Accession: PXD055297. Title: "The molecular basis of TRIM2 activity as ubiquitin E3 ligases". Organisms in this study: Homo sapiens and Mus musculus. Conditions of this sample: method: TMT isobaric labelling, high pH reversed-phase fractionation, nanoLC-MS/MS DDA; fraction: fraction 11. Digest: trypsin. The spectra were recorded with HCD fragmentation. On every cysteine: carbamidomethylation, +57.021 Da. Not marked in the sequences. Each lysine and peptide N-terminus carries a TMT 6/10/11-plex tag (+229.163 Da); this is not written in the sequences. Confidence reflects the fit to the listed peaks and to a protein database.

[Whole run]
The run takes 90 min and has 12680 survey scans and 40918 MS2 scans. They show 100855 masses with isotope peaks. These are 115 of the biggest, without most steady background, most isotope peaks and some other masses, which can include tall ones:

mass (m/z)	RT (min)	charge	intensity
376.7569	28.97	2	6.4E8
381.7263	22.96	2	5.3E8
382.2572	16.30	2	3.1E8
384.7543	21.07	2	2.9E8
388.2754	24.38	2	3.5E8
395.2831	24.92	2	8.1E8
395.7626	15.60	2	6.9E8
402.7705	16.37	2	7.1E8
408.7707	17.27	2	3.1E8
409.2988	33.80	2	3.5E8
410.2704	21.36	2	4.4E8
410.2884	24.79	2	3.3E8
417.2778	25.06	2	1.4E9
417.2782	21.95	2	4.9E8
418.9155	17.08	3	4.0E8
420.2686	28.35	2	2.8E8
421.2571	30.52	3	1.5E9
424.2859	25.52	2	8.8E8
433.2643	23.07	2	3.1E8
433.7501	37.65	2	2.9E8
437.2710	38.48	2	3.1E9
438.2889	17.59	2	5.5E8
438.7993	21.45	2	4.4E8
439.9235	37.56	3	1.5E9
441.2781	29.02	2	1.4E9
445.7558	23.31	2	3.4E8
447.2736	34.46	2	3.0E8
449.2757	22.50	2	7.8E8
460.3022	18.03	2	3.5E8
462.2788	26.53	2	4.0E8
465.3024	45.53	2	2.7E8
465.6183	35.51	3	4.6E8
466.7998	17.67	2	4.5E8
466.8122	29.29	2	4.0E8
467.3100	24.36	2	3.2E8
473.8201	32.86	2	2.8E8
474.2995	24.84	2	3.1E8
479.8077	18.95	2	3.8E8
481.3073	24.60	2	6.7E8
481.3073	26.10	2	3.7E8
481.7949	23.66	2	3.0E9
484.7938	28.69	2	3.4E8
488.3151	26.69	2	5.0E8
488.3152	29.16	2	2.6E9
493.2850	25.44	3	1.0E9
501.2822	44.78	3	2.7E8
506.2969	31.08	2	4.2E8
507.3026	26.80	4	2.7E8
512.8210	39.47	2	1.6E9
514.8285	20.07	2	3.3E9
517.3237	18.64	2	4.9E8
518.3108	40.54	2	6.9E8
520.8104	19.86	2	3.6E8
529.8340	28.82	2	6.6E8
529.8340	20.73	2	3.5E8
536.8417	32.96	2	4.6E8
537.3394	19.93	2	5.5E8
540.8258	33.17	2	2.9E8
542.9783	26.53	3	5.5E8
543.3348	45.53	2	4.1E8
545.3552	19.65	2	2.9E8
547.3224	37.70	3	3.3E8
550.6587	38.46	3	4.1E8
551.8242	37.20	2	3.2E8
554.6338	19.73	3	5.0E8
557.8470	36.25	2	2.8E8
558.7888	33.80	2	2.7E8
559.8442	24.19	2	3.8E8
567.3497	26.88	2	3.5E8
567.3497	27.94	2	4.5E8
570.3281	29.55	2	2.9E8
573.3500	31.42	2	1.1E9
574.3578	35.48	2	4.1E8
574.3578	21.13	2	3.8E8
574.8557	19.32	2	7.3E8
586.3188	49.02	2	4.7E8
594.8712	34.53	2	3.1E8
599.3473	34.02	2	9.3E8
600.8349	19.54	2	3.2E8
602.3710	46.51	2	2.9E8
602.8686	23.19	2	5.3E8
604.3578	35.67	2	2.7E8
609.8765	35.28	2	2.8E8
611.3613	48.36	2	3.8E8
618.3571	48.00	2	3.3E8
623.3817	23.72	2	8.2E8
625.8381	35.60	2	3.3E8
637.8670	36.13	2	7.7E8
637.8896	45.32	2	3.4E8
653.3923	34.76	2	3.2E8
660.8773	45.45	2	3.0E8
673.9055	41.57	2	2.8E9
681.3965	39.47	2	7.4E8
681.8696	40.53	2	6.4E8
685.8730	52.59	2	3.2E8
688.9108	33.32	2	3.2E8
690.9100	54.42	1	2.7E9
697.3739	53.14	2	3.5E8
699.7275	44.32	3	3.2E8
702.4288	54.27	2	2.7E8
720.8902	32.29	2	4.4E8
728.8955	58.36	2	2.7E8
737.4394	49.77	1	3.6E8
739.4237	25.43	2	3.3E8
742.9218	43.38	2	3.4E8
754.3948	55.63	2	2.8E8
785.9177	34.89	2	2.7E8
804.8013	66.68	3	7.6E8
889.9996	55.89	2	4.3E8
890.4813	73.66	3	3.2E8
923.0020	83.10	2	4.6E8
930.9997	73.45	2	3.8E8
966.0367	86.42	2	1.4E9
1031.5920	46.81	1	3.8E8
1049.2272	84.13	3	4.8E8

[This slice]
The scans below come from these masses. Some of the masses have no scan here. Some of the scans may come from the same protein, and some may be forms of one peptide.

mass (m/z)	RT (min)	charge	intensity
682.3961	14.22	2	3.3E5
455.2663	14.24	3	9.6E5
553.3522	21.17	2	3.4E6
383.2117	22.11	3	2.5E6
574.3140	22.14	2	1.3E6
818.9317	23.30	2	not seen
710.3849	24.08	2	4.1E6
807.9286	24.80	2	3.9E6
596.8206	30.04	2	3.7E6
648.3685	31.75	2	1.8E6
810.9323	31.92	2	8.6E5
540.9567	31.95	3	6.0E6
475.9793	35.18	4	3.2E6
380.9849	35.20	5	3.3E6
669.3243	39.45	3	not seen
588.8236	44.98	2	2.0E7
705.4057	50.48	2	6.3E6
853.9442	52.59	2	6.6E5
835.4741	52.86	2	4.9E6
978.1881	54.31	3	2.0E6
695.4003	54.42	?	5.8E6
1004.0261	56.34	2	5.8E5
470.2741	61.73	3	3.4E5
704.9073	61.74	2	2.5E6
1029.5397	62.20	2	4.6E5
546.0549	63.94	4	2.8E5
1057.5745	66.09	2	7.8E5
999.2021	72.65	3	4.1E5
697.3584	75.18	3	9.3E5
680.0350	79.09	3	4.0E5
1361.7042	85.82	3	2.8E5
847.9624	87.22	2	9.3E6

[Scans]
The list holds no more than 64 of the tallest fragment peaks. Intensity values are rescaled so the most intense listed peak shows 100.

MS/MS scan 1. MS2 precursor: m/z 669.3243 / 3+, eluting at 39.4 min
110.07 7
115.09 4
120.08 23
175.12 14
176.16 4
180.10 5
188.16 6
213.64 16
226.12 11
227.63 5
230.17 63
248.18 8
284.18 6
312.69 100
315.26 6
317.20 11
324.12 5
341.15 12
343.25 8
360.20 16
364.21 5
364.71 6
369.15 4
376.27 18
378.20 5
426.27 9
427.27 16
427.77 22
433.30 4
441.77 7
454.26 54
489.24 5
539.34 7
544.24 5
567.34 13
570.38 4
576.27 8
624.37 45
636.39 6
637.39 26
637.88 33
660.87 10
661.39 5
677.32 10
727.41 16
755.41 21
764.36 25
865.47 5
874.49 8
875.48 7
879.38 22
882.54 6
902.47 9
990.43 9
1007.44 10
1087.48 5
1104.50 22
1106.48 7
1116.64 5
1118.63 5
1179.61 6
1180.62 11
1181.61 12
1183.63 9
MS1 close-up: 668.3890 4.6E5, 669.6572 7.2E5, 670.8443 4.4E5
Candidate peptides:
1. SHLGMFPQN[Deamidated]STSEANR	99%
From: Peptidyl-tRNA hydrolase 2, mitochondrial (Ptrh2, Q8R2Y8)
Peak labels: {"175.12": "y1", "360.20": "y3", "489.24": "y4", "576.27": "y5", "677.32": "y6", "764.36": "y7", "879.38": "y8", "1007.44": "y9", "1104.50": "y10", "317.20": "b1", "454.26": "b2", "227.63": "b2^2", "567.34": "b3", "284.18": "b3^2", "624.37": "b4", "312.69": "b4^2", "755.41": "b5", "378.20": "b5^2", "902.47": "b6", "1087.48": "y10-NH3", "544.24": "y10-NH3^2", "426.27": "a2", "539.34": "a3", "727.41": "a5", "226.12": "internal-PQ", "341.15": "internal-PQN[Deamidated]", "110.07": "imm(H)", "120.08": "imm(F)", "230.17": "intact tag"}

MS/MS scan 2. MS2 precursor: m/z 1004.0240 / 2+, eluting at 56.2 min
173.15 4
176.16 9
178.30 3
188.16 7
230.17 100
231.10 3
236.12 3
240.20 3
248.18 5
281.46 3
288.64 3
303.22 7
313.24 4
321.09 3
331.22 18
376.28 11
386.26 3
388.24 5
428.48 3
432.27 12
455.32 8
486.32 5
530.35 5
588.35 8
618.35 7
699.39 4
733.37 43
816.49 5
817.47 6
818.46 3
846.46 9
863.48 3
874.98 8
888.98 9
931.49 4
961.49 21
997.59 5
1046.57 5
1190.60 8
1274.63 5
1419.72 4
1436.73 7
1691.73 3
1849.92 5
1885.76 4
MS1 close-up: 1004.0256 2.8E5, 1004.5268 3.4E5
Candidate peptides:
1. TTWDIDTQTQKPD	99%
From: Phostensin (Ppp1r18, Q8BQ30)
Peak labels: {"231.10": "y2", "588.35": "y3", "817.47": "y5", "1046.57": "y7", "331.22": "b1", "432.27": "b2", "618.35": "b3", "733.37": "b4", "846.46": "b5", "961.49": "b6", "1190.60": "b8", "1419.72": "b10", "888.98": "b11^2", "699.39": "y4-NH3", "303.22": "a1", "455.32": "internal-KP", "486.32": "internal-QK", "230.17": "intact tag"}

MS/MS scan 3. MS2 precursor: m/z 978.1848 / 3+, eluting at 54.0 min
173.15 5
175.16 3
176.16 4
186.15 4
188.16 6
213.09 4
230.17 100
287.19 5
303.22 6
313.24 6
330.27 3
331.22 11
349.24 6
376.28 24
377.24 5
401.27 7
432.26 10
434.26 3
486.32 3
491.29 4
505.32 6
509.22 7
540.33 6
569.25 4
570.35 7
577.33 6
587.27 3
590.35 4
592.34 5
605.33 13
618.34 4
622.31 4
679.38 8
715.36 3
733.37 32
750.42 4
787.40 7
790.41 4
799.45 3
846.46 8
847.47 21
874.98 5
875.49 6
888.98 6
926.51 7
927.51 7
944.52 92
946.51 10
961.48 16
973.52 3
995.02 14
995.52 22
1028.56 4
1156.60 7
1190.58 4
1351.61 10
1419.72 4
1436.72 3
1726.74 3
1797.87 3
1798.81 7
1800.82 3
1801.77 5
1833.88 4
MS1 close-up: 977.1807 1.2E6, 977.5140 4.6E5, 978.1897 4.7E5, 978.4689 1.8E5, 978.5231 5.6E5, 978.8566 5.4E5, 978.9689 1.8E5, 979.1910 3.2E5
Against scan 2, the neutral mass is about 925.50 Da heavier. Shared peaks include scan 2's b1, b2, b3, b4, b5, b6, b8 and b11^2. Shifted by that mass: that scan's y2 to 1156.60 (y9 here).
Candidate peptides:
1. TTWDIDTQTQKPDPPASSEK	99%
From: Phostensin (Ppp1r18, Q8BQ30)
Peak labels: {"376.28": "y1", "505.32": "y2", "679.38": "y4", "750.42": "y5", "847.47": "y6", "944.52": "y7", "1156.60": "y9", "331.22": "b1", "432.26": "b2", "618.34": "b3", "733.37": "b4", "846.46": "b5", "961.48": "b6", "1190.58": "b8", "888.98": "b11^2", "995.02": "b13^2", "926.51": "y7-H2O", "927.51": "y7-NH3", "715.36": "b4-H2O", "303.22": "a1", "590.35": "a3", "213.09": "internal-PD", "486.32": "internal-QK", "570.35": "internal-KPD", "230.17": "intact tag", "995.52": "b13^2 isotope"}

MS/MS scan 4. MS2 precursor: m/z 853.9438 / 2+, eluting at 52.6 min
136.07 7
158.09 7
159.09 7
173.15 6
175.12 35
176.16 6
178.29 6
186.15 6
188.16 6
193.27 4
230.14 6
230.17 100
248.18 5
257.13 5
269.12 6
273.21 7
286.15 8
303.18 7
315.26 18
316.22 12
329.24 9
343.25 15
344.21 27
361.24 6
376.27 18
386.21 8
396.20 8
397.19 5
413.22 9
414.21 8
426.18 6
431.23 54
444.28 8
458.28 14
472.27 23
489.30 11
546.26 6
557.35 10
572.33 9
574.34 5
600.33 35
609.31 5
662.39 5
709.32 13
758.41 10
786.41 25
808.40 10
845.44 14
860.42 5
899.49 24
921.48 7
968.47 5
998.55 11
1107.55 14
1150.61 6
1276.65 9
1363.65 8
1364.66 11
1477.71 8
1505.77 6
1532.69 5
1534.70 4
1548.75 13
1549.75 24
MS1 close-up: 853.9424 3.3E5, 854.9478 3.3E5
Candidate peptides:
1. NQQWLVYDQQR	99%
From: Centrosomal protein of 55 kDa (Cep55, Q8BT07)
Peak labels: {"175.12": "y1", "303.18": "y2", "431.23": "y3", "546.26": "y4", "709.32": "y5", "808.40": "y6", "921.48": "y7", "1107.55": "y8", "344.21": "b1", "472.27": "b2", "600.33": "b3", "786.41": "b4", "899.49": "b5", "998.55": "b6", "1276.65": "b8", "158.09": "y1-NH3", "286.15": "y2-NH3", "413.22": "y3-H2O", "414.21": "y3-NH3", "609.31": "y9-H2O^2", "316.22": "a1", "444.28": "a2", "572.33": "a3", "758.41": "a4", "845.44": "p-NH3^2", "257.13": "internal-QQ", "136.07": "imm(Y)", "159.09": "imm(W)", "230.17": "intact tag"}

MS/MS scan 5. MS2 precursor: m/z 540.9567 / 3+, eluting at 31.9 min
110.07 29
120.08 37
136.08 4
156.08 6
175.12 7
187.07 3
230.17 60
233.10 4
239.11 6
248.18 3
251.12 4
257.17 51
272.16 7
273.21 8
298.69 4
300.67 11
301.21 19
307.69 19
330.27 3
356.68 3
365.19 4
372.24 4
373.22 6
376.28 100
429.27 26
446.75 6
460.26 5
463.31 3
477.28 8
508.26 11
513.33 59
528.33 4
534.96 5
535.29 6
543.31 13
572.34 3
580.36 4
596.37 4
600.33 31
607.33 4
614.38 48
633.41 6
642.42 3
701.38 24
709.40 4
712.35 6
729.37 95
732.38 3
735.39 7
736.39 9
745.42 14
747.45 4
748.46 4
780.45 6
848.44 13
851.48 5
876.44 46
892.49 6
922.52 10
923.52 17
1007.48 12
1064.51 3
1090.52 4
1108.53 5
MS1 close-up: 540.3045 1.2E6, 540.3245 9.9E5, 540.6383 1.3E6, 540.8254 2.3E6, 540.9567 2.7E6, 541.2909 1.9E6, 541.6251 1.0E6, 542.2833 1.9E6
Candidate peptides:
1. AQNGEFMTHK	99%
From: Caldesmon 1 (Cald1, E9QA16)
Peak labels: {"376.28": "y1", "513.33": "y2", "257.17": "y2^2", "614.38": "y3", "307.69": "y3^2", "745.42": "y4", "373.22": "y4^2", "892.49": "y5", "446.75": "y5^2", "301.21": "b1", "429.27": "b2", "543.31": "b3", "600.33": "b4", "729.37": "b5", "876.44": "b6", "1007.48": "b7", "1108.53": "b8", "596.37": "y3-H2O", "298.69": "y3-H2O^2", "712.35": "b5-NH3", "1090.52": "b8-H2O", "273.21": "a1", "572.34": "a4", "701.38": "a5", "848.44": "a6", "534.96": "p-H2O^3", "187.07": "internal-GE", "233.10": "internal-MT", "239.11": "internal-TH", "110.07": "imm(H)", "120.08": "imm(F)", "230.17": "intact tag", "535.29": "p-H2O^3 isotope"}

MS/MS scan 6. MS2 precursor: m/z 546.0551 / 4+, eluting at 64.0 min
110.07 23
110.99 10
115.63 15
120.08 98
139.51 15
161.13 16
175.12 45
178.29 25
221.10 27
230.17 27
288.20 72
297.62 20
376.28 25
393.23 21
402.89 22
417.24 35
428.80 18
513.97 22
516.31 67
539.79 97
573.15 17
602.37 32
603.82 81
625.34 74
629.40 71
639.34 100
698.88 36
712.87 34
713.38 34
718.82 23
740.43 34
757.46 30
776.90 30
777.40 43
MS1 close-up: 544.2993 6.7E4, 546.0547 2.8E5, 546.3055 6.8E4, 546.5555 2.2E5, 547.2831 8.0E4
Candidate peptides:
1. HTLERPDQAFQIVELR	99%
From: SUN domain-containing protein 1 (Sun1, Q9D666)
Peak labels: {"175.12": "y1", "288.20": "y2", "417.24": "y3", "516.31": "y4", "629.40": "y5", "757.46": "y6", "539.79": "b7^2", "603.82": "b8^2", "402.89": "b8^3", "639.34": "b9^2", "712.87": "b10^2", "776.90": "b11^2", "740.43": "y6-NH3", "110.07": "imm(H)", "120.08": "imm(F)", "230.17": "intact tag", "713.38": "b10^2 isotope", "777.40": "b11^2 isotope"}

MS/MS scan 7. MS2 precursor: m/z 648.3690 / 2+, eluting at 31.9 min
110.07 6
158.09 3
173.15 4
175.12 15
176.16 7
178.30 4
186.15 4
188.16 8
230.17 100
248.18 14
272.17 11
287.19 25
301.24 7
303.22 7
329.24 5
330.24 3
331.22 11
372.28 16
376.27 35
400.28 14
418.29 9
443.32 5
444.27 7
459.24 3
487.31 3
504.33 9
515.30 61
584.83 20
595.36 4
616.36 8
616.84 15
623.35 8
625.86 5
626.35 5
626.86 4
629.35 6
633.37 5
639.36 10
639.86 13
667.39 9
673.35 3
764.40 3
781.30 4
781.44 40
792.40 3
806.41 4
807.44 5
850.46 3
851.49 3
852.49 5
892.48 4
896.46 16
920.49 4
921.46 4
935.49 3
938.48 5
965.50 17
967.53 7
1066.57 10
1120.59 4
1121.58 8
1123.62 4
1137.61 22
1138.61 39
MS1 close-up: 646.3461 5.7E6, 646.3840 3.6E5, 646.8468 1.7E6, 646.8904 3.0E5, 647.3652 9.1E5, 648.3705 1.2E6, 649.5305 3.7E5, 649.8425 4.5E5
Candidate peptides:
1. GIN[Deamidated]NYQK	99%
From: E3 ubiquitin-protein ligase RNF113A (RNF113A, O15541, Homo sapiens)
Peak labels: {"376.27": "y1", "504.33": "y2", "667.39": "y3", "781.44": "y4", "896.46": "y5", "287.19": "b1", "400.28": "b2", "515.30": "b3", "764.40": "y4-NH3", "372.28": "a2", "487.31": "a3", "639.36": "p-H2O^2", "639.86": "p-NH3^2", "230.17": "intact tag"}

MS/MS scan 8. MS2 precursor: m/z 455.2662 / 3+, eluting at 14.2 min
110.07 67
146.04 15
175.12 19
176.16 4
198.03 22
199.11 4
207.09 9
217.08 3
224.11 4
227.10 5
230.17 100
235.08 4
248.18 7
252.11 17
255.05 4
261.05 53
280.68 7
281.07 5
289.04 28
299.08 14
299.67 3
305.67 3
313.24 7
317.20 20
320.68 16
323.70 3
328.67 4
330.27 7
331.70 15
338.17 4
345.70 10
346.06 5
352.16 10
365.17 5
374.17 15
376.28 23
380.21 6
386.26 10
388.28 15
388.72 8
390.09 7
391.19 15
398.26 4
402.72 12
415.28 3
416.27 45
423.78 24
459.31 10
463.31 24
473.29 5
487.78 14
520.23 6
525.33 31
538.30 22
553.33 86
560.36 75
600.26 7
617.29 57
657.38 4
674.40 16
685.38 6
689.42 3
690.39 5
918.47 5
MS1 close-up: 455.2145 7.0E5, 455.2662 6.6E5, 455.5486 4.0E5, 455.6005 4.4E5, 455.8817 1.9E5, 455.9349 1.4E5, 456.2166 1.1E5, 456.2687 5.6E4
Candidate peptides:
1. SVHHNPSK	99%
From: WASH complex subunit 4 (Washc4, Q3UMB9)
Peak labels: {"376.28": "y1", "463.31": "y2", "560.36": "y3", "280.68": "y3^2", "674.40": "y4", "317.20": "b1", "416.27": "b2", "553.33": "b3", "690.39": "b4", "345.70": "b4^2", "402.72": "b5^2", "657.38": "y4-NH3", "398.26": "b2-H2O", "388.28": "a2", "525.33": "a3", "224.11": "internal-HN-CO", "252.11": "internal-HN", "110.07": "imm(H)", "230.17": "intact tag"}

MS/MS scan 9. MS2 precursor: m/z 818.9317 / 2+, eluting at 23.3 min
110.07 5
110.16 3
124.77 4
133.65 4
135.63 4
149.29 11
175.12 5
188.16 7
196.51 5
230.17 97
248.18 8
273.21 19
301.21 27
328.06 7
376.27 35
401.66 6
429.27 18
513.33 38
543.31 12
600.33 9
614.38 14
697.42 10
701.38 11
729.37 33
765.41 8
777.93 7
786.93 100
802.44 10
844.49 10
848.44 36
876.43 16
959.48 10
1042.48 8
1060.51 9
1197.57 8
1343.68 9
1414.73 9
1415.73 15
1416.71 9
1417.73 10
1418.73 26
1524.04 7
Against scan 5, the neutral mass is about 16.00 Da heavier. Shared peaks include that scan's b2, b3, b4, b5, b6, y1, y2 and y3.
Candidate peptides:
1. AQNGEFM[Oxidation]THK	99%
From: Caldesmon 1 (Cald1, E9QA16)
Peak labels: {"376.27": "y1", "513.33": "y2", "614.38": "y3", "301.21": "b1", "429.27": "b2", "543.31": "b3", "600.33": "b4", "729.37": "b5", "876.43": "b6", "697.42": "y4-CH4SO", "959.48": "b7-CH4SO", "273.21": "a1", "701.38": "a5", "848.44": "a6", "786.93": "p-CH4SO^2", "110.07": "imm(H)", "230.17": "intact tag"}

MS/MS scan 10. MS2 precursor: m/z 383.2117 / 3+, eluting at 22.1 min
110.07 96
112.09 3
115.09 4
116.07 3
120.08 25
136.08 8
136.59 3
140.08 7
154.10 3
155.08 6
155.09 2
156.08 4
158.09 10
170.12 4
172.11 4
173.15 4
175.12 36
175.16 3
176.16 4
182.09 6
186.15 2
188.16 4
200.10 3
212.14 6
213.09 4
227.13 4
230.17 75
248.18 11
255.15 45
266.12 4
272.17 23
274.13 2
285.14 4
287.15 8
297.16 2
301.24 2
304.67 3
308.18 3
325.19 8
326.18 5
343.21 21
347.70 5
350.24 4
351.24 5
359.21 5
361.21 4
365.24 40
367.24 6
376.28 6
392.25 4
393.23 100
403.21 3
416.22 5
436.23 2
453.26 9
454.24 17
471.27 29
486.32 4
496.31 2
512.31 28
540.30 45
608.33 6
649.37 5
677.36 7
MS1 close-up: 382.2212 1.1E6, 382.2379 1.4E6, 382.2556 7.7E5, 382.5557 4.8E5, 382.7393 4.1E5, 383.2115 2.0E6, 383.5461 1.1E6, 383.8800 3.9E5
Candidate peptides:
1. YFHQAPR	99%
From: Zinc finger protein 644 (Zfp644, E9QA22)
Peak labels: {"175.12": "y1", "272.17": "y2", "136.59": "y2^2", "343.21": "y3", "172.11": "y3^2", "471.27": "y4", "608.33": "y5", "304.67": "y5^2", "393.23": "b1", "540.30": "b2", "677.36": "b3", "403.21": "b4^2", "158.09": "y1-NH3", "255.15": "y2-NH3", "326.18": "y3-NH3", "453.26": "y4-H2O", "454.24": "y4-NH3", "365.24": "a1", "512.31": "a2", "649.37": "a3", "200.10": "internal-QA", "266.12": "internal-HQ", "285.14": "internal-FH", "297.16": "internal-QAP", "110.07": "imm(H)", "112.09": "imm(R-NH3)", "120.08": "imm(F)", "136.08": "imm(Y)", "230.17": "intact tag"}

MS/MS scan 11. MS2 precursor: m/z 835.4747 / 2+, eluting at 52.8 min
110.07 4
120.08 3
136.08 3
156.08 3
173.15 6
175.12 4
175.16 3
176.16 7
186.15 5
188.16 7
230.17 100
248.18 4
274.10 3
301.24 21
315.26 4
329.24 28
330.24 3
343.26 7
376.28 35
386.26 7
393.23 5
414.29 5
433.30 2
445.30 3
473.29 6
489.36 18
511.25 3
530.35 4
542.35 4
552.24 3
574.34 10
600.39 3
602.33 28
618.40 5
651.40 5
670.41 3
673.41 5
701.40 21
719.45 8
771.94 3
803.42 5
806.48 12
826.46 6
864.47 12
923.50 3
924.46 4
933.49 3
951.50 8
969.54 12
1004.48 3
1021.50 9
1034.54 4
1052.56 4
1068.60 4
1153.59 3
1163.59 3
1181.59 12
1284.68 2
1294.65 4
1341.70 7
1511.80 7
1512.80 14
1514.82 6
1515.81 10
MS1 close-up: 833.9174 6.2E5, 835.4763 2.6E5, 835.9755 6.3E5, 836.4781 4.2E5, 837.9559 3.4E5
Candidate peptides:
1. VGSEVYSTEIK	99%
From: RuvB-like 1 (Ruvbl1, P60122)
Peak labels: {"376.28": "y1", "489.36": "y2", "618.40": "y3", "719.45": "y4", "806.48": "y5", "969.54": "y6", "1284.68": "y9", "1341.70": "y10", "329.24": "b1", "386.26": "b2", "473.29": "b3", "602.33": "b4", "701.40": "b5", "864.47": "b6", "951.50": "b7", "1052.56": "b8", "1181.59": "b9", "600.39": "y3-H2O", "933.49": "b7-H2O", "1034.54": "b8-H2O", "1163.59": "b9-H2O", "301.24": "a1", "445.30": "a3", "574.34": "a4", "673.41": "a5", "923.50": "a7", "1153.59": "a9", "826.46": "p-H2O^2", "274.10": "internal-GSE", "136.08": "imm(Y)", "230.17": "intact tag"}

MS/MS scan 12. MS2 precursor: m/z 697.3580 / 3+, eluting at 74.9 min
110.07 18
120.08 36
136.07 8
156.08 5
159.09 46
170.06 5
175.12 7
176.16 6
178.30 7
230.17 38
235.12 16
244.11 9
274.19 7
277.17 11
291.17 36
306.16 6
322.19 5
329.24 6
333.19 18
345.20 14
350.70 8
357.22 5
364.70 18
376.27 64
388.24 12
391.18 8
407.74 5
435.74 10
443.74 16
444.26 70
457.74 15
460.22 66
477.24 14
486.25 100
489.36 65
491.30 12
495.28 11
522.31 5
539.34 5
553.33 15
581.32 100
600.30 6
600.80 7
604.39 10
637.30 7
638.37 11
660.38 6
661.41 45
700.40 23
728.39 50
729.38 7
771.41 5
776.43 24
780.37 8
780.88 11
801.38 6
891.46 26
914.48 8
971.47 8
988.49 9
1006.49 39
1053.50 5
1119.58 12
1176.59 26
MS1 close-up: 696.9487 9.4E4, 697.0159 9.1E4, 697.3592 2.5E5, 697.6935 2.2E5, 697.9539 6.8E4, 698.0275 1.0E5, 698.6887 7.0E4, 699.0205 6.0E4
Candidate peptides:
1. VDHFWGLDDDGDLK	99%
From: SUN domain-containing protein 1 (Sun1, Q9D666)
Peak labels: {"376.27": "y1", "489.36": "y2", "604.39": "y3", "661.41": "y4", "776.43": "y5", "891.46": "y6", "1006.49": "y7", "1119.58": "y8", "1176.59": "y9", "329.24": "b1", "444.26": "b2", "581.32": "b3", "291.17": "b3^2", "728.39": "b4", "364.70": "b4^2", "914.48": "b5", "457.74": "b5^2", "486.25": "b6^2", "600.30": "b8^2", "988.49": "y7-H2O", "477.24": "b6-H2O^2", "553.33": "a3", "700.40": "a4", "244.11": "internal-WG", "391.18": "internal-FWG", "110.07": "imm(H)", "120.08": "imm(F)", "159.09": "imm(W)", "230.17": "intact tag", "600.80": "b8^2 isotope"}

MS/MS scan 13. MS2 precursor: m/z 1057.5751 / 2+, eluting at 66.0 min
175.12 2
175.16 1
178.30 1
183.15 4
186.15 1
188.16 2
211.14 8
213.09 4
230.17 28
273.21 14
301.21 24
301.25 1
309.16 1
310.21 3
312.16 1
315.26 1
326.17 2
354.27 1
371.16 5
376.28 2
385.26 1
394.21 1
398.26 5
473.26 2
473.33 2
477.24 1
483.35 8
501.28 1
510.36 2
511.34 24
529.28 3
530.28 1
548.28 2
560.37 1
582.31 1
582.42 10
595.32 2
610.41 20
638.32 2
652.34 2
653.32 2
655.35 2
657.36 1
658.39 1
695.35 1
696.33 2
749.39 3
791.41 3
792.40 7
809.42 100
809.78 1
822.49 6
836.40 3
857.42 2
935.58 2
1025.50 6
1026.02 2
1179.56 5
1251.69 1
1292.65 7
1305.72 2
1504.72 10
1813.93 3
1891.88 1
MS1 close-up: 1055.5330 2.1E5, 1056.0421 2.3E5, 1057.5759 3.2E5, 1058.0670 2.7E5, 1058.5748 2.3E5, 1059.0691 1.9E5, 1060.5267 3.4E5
Candidate peptides:
1. APLVPDIPSADPGPGPAASR	99%
From: N-terminal EF-hand calcium-binding protein 2 (Necab2, Q91ZP9)
Peak labels: {"175.12": "y1", "501.28": "y5", "655.35": "y7", "809.42": "y9", "1179.56": "y13", "1292.65": "y14", "1504.72": "y16", "1813.93": "y19", "301.21": "b1", "398.26": "b2", "511.34": "b3", "610.41": "b4", "822.49": "b6", "935.58": "b7", "1305.72": "b11", "638.32": "y7-NH3", "695.35": "y8-NH3", "791.41": "y9-H2O", "792.40": "y9-NH3", "273.21": "a1", "483.35": "a3", "582.42": "a4", "183.15": "internal-PL-CO", "211.14": "internal-PL", "213.09": "internal-PD", "309.16": "internal-PGPG", "310.21": "internal-PLV", "312.16": "internal-VPD", "326.17": "internal-PDI", "371.16": "internal-PSAD", "394.21": "internal-PGPAA", "477.24": "internal-PGPGPA", "230.17": "intact tag"}

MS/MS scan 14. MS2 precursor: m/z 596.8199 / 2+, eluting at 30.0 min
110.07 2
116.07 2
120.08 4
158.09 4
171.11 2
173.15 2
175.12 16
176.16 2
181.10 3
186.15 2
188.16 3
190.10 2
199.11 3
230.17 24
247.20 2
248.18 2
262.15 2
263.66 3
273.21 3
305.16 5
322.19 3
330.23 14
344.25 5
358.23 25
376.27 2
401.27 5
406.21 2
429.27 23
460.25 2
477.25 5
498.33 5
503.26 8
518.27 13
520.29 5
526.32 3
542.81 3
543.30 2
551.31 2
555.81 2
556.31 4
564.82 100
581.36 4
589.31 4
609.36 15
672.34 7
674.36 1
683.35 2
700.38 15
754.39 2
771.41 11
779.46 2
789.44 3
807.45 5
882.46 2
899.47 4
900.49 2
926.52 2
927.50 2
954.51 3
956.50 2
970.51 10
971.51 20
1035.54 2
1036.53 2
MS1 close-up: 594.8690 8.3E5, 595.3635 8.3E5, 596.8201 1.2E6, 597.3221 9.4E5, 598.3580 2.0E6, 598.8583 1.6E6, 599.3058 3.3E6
Candidate peptides:
1. QAPM[Oxidation]PTFR	99%
From: Acyl-CoA 6-desaturase (Fads2, Q9Z0R9)
Peak labels: {"175.12": "y1", "322.19": "y2", "520.29": "y4", "358.23": "b1", "429.27": "b2", "526.32": "b3", "158.09": "y1-NH3", "305.16": "y2-NH3", "406.21": "y3-NH3", "503.26": "y4-NH3", "700.38": "y6-CH4SO", "771.41": "y7-CH4SO", "609.36": "b4-CH4SO", "807.45": "b6-CH4SO", "330.23": "a1", "401.27": "a2", "498.33": "a3", "564.82": "p-CH4SO^2", "120.08": "imm(F)", "230.17": "intact tag"}

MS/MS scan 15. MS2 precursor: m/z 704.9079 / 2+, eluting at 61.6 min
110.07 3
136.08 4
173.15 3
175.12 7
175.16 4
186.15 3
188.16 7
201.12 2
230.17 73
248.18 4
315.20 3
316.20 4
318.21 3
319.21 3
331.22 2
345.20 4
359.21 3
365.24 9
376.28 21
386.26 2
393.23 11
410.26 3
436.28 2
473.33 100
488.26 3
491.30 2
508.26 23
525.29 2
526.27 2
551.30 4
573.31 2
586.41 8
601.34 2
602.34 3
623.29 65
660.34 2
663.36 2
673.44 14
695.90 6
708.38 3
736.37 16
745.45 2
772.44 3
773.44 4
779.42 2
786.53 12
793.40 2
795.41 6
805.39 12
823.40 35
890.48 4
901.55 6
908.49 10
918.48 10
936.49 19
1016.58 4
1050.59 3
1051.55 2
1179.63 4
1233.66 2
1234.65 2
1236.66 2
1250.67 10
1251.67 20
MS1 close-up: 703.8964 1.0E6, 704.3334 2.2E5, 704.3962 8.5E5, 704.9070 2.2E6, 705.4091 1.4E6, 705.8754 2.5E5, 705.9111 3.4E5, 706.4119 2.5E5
Candidate peptides:
1. YDDISLPK	99%
From: Suppressor of tumorigenicity 7 protein (St7, Q99M96) (or a close relative)
Peak labels: {"376.28": "y1", "473.33": "y2", "586.41": "y3", "673.44": "y4", "786.53": "y5", "901.55": "y6", "1016.58": "y7", "393.23": "b1", "508.26": "b2", "623.29": "b3", "736.37": "b4", "823.40": "b5", "936.49": "b6", "805.39": "b5-H2O", "918.48": "b6-H2O", "365.24": "a1", "708.38": "a4", "795.41": "a5", "908.49": "a6", "695.90": "p-H2O^2", "201.12": "internal-IS", "136.08": "imm(Y)", "230.17": "intact tag"}

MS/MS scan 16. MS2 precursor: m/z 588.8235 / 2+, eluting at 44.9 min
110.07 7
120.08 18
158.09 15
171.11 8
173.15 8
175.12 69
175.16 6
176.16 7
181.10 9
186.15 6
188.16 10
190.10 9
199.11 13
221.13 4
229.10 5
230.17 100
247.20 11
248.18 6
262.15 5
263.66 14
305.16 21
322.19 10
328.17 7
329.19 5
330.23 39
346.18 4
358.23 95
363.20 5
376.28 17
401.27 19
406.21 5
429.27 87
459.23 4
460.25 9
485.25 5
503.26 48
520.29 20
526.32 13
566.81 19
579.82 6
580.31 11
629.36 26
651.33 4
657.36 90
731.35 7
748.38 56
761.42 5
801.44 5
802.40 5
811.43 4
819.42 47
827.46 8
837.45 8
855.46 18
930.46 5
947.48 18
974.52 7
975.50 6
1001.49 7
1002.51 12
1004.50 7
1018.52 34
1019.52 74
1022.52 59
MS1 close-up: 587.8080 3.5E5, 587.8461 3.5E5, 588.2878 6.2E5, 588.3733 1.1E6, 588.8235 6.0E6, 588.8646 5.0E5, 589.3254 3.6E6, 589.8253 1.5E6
Compared with scan 14, the neutral mass is about 15.99 Da lighter. The peaks in common include scan 14's b1, b2, b3, y1, y2 and y4.
Candidate peptides:
1. QAPMPTFR	99%
From: Acyl-CoA 6-desaturase (Fads2, Q9Z0R9)
Peak labels: {"175.12": "y1", "322.19": "y2", "520.29": "y4", "651.33": "y5", "748.38": "y6", "819.42": "y7", "358.23": "b1", "429.27": "b2", "526.32": "b3", "657.36": "b4", "855.46": "b6", "158.09": "y1-NH3", "305.16": "y2-NH3", "406.21": "y3-NH3", "503.26": "y4-NH3", "731.35": "y6-NH3", "802.40": "y7-NH3", "837.45": "b6-H2O", "330.23": "a1", "401.27": "a2", "629.36": "a4", "827.46": "a6", "579.82": "p-H2O^2", "580.31": "p-NH3^2", "171.11": "internal-PT-CO", "181.10": "internal-PT-H2O", "199.11": "internal-PT", "229.10": "internal-PM", "328.17": "internal-PTF-H2O", "346.18": "internal-PTF", "120.08": "imm(F)", "230.17": "intact tag"}

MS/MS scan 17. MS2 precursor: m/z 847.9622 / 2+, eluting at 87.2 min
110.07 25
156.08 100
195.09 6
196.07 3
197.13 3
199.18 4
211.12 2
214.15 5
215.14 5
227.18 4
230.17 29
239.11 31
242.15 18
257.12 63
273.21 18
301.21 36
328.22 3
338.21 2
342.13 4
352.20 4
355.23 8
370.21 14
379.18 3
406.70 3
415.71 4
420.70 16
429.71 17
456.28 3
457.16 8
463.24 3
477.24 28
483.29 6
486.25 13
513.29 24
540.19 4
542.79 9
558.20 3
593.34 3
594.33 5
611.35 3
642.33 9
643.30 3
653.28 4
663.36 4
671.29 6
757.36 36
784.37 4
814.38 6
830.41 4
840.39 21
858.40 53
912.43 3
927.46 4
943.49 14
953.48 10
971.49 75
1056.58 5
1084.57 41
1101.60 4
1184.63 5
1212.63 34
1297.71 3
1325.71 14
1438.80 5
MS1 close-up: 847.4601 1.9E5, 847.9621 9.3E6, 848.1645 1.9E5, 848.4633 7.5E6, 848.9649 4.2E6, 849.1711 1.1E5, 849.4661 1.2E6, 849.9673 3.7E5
Candidate peptides:
1. APDEDTLIQLLTH	99%
From: Peptidyl-tRNA hydrolase 2, mitochondrial (Ptrh2, Q8R2Y8)
Peak labels: {"156.08": "y1", "257.12": "y2", "370.21": "y3", "483.29": "y4", "611.35": "y5", "301.21": "b1", "513.29": "b3", "642.33": "b4", "757.36": "b5", "858.40": "b6", "971.49": "b7", "1084.57": "b8", "1212.63": "b9", "1325.71": "b10", "1438.80": "b11", "239.11": "y2-H2O", "352.20": "y3-H2O", "593.34": "y5-H2O", "594.33": "y5-NH3", "840.39": "b6-H2O", "953.48": "b7-H2O", "273.21": "a1", "830.41": "a6", "943.49": "a7", "1056.58": "a8", "1184.63": "a9", "1297.71": "a10", "197.13": "internal-TL-H2O", "199.18": "internal-LI-CO", "214.15": "internal-IQ-CO", "215.14": "internal-TL", "227.18": "internal-LI", "242.15": "internal-IQ", "328.22": "internal-TLI", "342.13": "internal-PDE", "355.23": "internal-LIQ", "456.28": "internal-TLIQ", "457.16": "internal-PDED", "558.20": "internal-PDEDT", "671.29": "internal-PDEDTL", "110.07": "imm(H)", "230.17": "intact tag"}

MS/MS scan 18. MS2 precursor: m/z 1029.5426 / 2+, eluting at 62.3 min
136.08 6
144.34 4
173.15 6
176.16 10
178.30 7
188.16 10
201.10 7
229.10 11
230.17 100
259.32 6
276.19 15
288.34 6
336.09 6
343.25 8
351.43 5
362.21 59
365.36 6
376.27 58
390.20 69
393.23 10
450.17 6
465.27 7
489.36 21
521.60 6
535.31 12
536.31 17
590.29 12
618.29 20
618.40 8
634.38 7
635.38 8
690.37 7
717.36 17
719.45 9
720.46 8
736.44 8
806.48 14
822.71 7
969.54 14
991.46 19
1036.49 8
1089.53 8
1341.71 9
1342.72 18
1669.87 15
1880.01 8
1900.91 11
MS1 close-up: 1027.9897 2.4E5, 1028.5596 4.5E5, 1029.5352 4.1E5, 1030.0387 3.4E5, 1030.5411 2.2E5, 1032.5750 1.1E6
Compared with scan 11, this peptide measures about 388.14 Da heavier. The peaks in common include that scan's y1, y2, y3, y4, y5, y6 and y10. Shifted by that mass: that scan's b1 to 717.36 (b4 here), b5 to 1089.53 (b8 here).
Candidate peptides:
1. CPMVGSEVYSTEIK	90%
From: RuvB-like 1 (Ruvbl1, P60122)
Peak labels: {"376.27": "y1", "489.36": "y2", "618.40": "y3", "719.45": "y4", "806.48": "y5", "969.54": "y6", "1341.71": "y10", "390.20": "b1", "618.29": "b3", "717.36": "b4", "1089.53": "b8", "362.21": "a1", "590.29": "a3", "201.10": "internal-PM-CO", "229.10": "internal-PM", "136.08": "imm(Y)", "230.17": "intact tag"}

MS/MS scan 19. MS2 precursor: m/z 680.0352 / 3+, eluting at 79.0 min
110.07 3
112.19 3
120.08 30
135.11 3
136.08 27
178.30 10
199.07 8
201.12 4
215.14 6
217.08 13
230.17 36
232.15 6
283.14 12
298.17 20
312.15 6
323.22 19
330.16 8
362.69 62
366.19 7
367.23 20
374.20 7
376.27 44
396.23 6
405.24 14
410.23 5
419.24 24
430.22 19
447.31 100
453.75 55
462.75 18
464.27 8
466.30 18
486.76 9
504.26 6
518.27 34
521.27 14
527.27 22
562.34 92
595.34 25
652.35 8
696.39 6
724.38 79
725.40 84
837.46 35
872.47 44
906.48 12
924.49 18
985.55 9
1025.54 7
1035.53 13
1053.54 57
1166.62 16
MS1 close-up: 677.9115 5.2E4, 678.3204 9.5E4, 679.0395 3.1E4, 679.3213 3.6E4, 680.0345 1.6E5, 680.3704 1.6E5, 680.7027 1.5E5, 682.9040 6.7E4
Candidate peptides:
1. HVEEISELFYDAK	99%
From: RuvB-like 1 (Ruvbl1, P60122)
Peak labels: {"376.27": "y1", "447.31": "y2", "562.34": "y3", "725.40": "y4", "872.47": "y5", "985.55": "y6", "367.23": "b1", "466.30": "b2", "595.34": "b3", "298.17": "b3^2", "724.38": "b4", "362.69": "b4^2", "837.46": "b5", "419.24": "b5^2", "924.49": "b6", "462.75": "b6^2", "1053.54": "b7", "527.27": "b7^2", "1166.62": "b8", "410.23": "b5-H2O^2", "906.48": "b6-H2O", "453.75": "b6-H2O^2", "1035.53": "b7-H2O", "518.27": "b7-H2O^2", "696.39": "a4", "1025.54": "a7", "199.07": "internal-SE-H2O", "201.12": "internal-IS", "217.08": "internal-SE", "312.15": "internal-EIS-H2O", "330.16": "internal-EIS", "110.07": "imm(H)", "120.08": "imm(F)", "136.08": "imm(Y)", "230.17": "intact tag"}

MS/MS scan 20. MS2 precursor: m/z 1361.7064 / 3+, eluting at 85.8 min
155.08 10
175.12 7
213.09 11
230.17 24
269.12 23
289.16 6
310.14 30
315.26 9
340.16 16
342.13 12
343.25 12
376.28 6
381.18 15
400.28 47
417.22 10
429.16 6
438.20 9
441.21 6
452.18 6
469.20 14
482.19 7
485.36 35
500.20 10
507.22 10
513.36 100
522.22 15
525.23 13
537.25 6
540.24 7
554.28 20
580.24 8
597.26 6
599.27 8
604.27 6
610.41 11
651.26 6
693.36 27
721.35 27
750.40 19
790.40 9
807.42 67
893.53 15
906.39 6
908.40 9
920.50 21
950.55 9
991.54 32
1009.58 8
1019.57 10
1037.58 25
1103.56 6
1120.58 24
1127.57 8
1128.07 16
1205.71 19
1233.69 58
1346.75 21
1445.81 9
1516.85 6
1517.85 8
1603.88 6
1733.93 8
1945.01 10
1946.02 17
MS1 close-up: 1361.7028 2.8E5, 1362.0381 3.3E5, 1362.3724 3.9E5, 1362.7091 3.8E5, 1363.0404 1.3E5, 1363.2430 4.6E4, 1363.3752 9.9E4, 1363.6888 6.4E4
Candidate peptides:
1. LGLPPGEGSPVPGNAEAGPPDPDESAVLLEAIGPVHQNR	99%
From: Phostensin (Ppp1r18, Q8BQ30)
Peak labels: {"175.12": "y1", "289.16": "y2", "417.22": "y3", "554.28": "y4", "750.40": "y6", "807.42": "y7", "920.50": "y8", "991.54": "y9", "1120.58": "y10", "1346.75": "y12", "1445.81": "y13", "1516.85": "y14", "1603.88": "y15", "1945.01": "y18", "1127.57": "y21^2", "343.25": "b1", "400.28": "b2", "513.36": "b3", "610.41": "b4", "893.53": "b7", "950.55": "b8", "1037.58": "b9", "537.25": "y4-NH3", "790.40": "y7-NH3", "1103.56": "y10-NH3", "1019.57": "b9-H2O", "315.26": "a1", "485.36": "a3", "1009.58": "a9", "155.08": "internal-PG", "213.09": "internal-PD", "269.12": "internal-PGN", "310.14": "internal-PPD", "340.16": "internal-PGNA", "342.13": "internal-PDE", "381.18": "internal-PPGE", "429.16": "internal-PDES", "438.20": "internal-PPGEG", "469.20": "internal-PGNAE", "500.20": "internal-PDESA", "522.22": "internal-PPDPD", "525.23": "internal-PPGEGS", "540.24": "internal-PGNAEA", "599.27": "internal-PDESAV", "651.26": "internal-PPDPDE", "230.17": "intact tag", "1128.07": "y21^2 isotope", "1517.85": "y14 isotope", "1946.02": "y18 isotope"}

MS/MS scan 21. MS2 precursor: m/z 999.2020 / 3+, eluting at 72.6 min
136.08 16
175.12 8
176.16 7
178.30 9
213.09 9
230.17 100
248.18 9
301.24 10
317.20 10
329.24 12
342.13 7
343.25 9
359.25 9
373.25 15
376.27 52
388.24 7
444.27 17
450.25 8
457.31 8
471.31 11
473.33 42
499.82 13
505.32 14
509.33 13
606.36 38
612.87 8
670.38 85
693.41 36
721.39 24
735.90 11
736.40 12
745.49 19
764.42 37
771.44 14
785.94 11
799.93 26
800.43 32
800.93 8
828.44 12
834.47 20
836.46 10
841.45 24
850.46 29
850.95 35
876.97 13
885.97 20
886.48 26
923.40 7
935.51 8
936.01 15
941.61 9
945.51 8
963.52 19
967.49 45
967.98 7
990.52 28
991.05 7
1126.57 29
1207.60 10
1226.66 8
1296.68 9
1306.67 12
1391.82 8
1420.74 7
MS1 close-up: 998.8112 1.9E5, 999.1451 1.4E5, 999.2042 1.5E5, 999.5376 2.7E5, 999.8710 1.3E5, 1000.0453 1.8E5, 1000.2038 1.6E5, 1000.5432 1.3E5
Candidate peptides:
1. SAKPVGPEDMGATAVYELDTEK	99%
From: E3 ubiquitin-protein ligase RNF113A (RNF113A, O15541, Homo sapiens)
Peak labels: {"376.27": "y1", "505.32": "y2", "606.36": "y3", "721.39": "y4", "834.47": "y5", "963.52": "y6", "1126.57": "y7", "1296.68": "y9", "317.20": "b1", "388.24": "b2", "745.49": "b3", "373.25": "b3^2", "941.61": "b5", "471.31": "b5^2", "499.82": "b6^2", "612.87": "b8^2", "670.38": "b9^2", "735.90": "b10^2", "764.42": "b11^2", "799.93": "b12^2", "850.46": "b13^2", "885.97": "b14^2", "935.51": "b15^2", "945.51": "y6-H2O", "841.45": "b13-H2O^2", "876.97": "b14-H2O^2", "342.13": "internal-PED", "136.08": "imm(Y)", "230.17": "intact tag", "736.40": "b10^2 isotope", "800.43": "b12^2 isotope", "850.95": "b13^2 isotope", "886.48": "b14^2 isotope", "936.01": "b15^2 isotope"}
Further peaks fit a co-eluting peptide: VDLVDESGYVPGYK (2+, m/z 1000.04): b2 444.27, y4 693.41, b5 771.44, b9 1207.60, b10 1306.67

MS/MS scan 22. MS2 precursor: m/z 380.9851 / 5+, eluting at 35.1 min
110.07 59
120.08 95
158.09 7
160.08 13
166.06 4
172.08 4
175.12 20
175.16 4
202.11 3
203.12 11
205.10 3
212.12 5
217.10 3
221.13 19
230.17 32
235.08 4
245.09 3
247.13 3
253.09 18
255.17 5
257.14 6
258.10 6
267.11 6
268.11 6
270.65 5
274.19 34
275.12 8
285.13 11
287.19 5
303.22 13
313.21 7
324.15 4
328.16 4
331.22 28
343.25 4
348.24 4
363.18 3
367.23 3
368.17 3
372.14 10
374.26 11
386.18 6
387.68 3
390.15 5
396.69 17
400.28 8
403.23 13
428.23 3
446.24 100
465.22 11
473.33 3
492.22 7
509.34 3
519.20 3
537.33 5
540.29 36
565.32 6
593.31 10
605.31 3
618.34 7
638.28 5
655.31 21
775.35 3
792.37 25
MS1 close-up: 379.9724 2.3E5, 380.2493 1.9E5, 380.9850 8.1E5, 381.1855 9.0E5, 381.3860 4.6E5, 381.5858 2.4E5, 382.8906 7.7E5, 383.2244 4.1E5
Candidate peptides:
1. TDFMTFHHDHEVR	99%
From: SUN domain-containing protein 1 (Sun1, Q9D666)
Peak labels: {"175.12": "y1", "274.19": "y2", "403.23": "y3", "540.29": "y4", "270.65": "y4^2", "655.31": "y5", "792.37": "y6", "396.69": "y6^2", "465.22": "y7^2", "331.22": "b1", "446.24": "b2", "593.31": "b3", "158.09": "y1-NH3", "638.28": "y5-NH3", "775.35": "y6-NH3", "387.68": "y6-H2O^2", "428.23": "b2-H2O", "303.22": "a1", "565.32": "a3", "247.13": "internal-HH-CO", "253.09": "internal-HD", "257.14": "internal-FH-CO", "267.11": "internal-HE", "275.12": "internal-HH", "285.13": "internal-FH", "368.17": "internal-TFH-H2O", "386.18": "internal-TFH", "390.15": "internal-HHD", "519.20": "internal-HDHE", "110.07": "imm(H)", "120.08": "imm(F)", "230.17": "intact tag"}

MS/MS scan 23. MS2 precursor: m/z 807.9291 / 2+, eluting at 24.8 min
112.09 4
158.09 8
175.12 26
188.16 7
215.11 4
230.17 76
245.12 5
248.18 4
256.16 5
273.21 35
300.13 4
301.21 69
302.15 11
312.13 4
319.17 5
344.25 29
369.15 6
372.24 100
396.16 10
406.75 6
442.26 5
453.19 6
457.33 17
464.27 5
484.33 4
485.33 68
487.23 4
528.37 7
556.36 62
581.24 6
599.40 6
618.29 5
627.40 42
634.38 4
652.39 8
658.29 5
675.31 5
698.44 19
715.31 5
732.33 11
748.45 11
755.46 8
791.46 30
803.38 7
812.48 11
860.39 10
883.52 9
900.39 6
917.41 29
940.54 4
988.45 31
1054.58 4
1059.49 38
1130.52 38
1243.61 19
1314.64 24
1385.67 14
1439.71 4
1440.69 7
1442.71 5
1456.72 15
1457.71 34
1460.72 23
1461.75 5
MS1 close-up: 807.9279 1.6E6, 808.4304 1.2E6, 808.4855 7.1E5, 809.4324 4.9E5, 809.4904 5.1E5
Candidate peptides:
1. AALAAAGGAGGGGGGAGSR	99%
From: Coiled-coil domain-containing protein 85C (Ccdc85c, E9Q6B2)
Peak labels: {"175.12": "y1", "319.17": "y3", "618.29": "y8", "675.31": "y9", "732.33": "y10", "803.38": "y11", "860.39": "y12", "917.41": "y13", "988.45": "y14", "1059.49": "y15", "1130.52": "y16", "1243.61": "y17", "1314.64": "y18", "301.21": "b1", "372.24": "b2", "485.33": "b3", "556.36": "b4", "627.40": "b5", "698.44": "b6", "755.46": "b7", "812.48": "b8", "883.52": "b9", "940.54": "b10", "1054.58": "b12", "158.09": "y1-NH3", "245.12": "y2-NH3", "302.15": "y3-NH3", "487.23": "y6-NH3", "658.29": "y9-NH3", "715.31": "y10-NH3", "900.39": "y13-NH3", "273.21": "a1", "344.25": "a2", "457.33": "a3", "528.37": "a4", "599.40": "a5", "256.16": "internal-ALA", "112.09": "imm(R-NH3)", "230.17": "intact tag"}

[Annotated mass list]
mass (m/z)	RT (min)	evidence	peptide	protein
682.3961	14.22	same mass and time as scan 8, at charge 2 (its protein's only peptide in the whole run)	SVHHNPSK	Washc4 (rests on one peptide)
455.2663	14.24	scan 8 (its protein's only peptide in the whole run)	SVHHNPSK	Washc4 (rests on one peptide)
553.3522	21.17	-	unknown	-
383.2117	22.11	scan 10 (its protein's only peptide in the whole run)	YFHQAPR	Zfp644 (rests on one peptide)
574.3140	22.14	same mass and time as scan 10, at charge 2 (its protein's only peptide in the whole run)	YFHQAPR	Zfp644 (rests on one peptide)
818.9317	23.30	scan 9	AQNGEFM[Oxidation]THK	Cald1
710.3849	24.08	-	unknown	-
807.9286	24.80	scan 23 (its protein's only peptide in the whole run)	AALAAAGGAGGGGGGAGSR	Ccdc85c (rests on one peptide)
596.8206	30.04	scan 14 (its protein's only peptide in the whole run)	QAPM[Oxidation]PTFR	Fads2 (rests on one peptide)
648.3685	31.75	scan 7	GIN[Deamidated]NYQK	RNF113A
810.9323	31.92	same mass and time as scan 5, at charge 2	AQNGEFMTHK	Cald1
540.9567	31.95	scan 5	AQNGEFMTHK	Cald1
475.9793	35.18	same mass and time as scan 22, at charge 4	TDFMTFHHDHEVR	Sun1
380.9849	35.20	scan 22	TDFMTFHHDHEVR	Sun1
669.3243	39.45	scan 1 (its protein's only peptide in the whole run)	SHLGMFPQN[Deamidated]STSEANR	Ptrh2 (rests on one peptide)
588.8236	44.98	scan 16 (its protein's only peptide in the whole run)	QAPMPTFR	Fads2 (rests on one peptide)
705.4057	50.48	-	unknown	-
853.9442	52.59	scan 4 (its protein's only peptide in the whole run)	NQQWLVYDQQR	Cep55 (rests on one peptide)
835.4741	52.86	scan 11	VGSEVYSTEIK	Ruvbl1
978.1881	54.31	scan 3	TTWDIDTQTQKPDPPASSEK	Ppp1r18
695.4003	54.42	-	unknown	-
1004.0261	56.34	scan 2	TTWDIDTQTQKPD	Ppp1r18
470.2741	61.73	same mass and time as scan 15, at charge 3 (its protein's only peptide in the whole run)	YDDISLPK	St7 (or a close relative) (rests on one peptide)
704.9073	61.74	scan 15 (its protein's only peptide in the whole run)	YDDISLPK	St7 (or a close relative) (rests on one peptide)
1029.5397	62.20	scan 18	CPMVGSEVYSTEIK	Ruvbl1
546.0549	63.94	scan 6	HTLERPDQAFQIVELR	Sun1
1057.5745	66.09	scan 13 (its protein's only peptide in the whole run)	APLVPDIPSADPGPGPAASR	Necab2 (rests on one peptide)
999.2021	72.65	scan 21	SAKPVGPEDMGATAVYELDTEK	RNF113A
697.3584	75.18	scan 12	VDHFWGLDDDGDLK	Sun1
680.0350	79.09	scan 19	HVEEISELFYDAK	Ruvbl1
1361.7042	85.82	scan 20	LGLPPGEGSPVPGNAEAGPPDPDESAVLLEAIGPVHQNR	Ppp1r18
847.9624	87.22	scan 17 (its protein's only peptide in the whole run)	APDEDTLIQLLTH	Ptrh2 (rests on one peptide)

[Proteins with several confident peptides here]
- Scans 1 and 17: 2 peptides of Peptidyl-tRNA hydrolase 2, mitochondrial (Ptrh2, Q8R2Y8). These scans cover residues 35-50 and 122-134 of its 181 residues.
- Scans 2, 3 and 20: 3 peptides of Phostensin (Ppp1r18, Q8BQ30). These scans cover residues 51-89 and 326-345 of its 594 residues.
- Scans 6, 12 and 22: 3 peptides of SUN domain-containing protein 1 (Sun1, Q9D666). These scans cover residues 147-160, 557-569 and 874-889 of its 913 residues.
- Scans 7 and 21: 2 peptides of E3 ubiquitin-protein ligase RNF113A (RNF113A, O15541, Homo sapiens). These scans cover residues 105-126 and 155-161 of its 343 residues.
- Scans 11, 18 and 19: 3 peptides of RuvB-like 1 (Ruvbl1, P60122). These scans cover residues 94-107 and 429-441 of its 456 residues.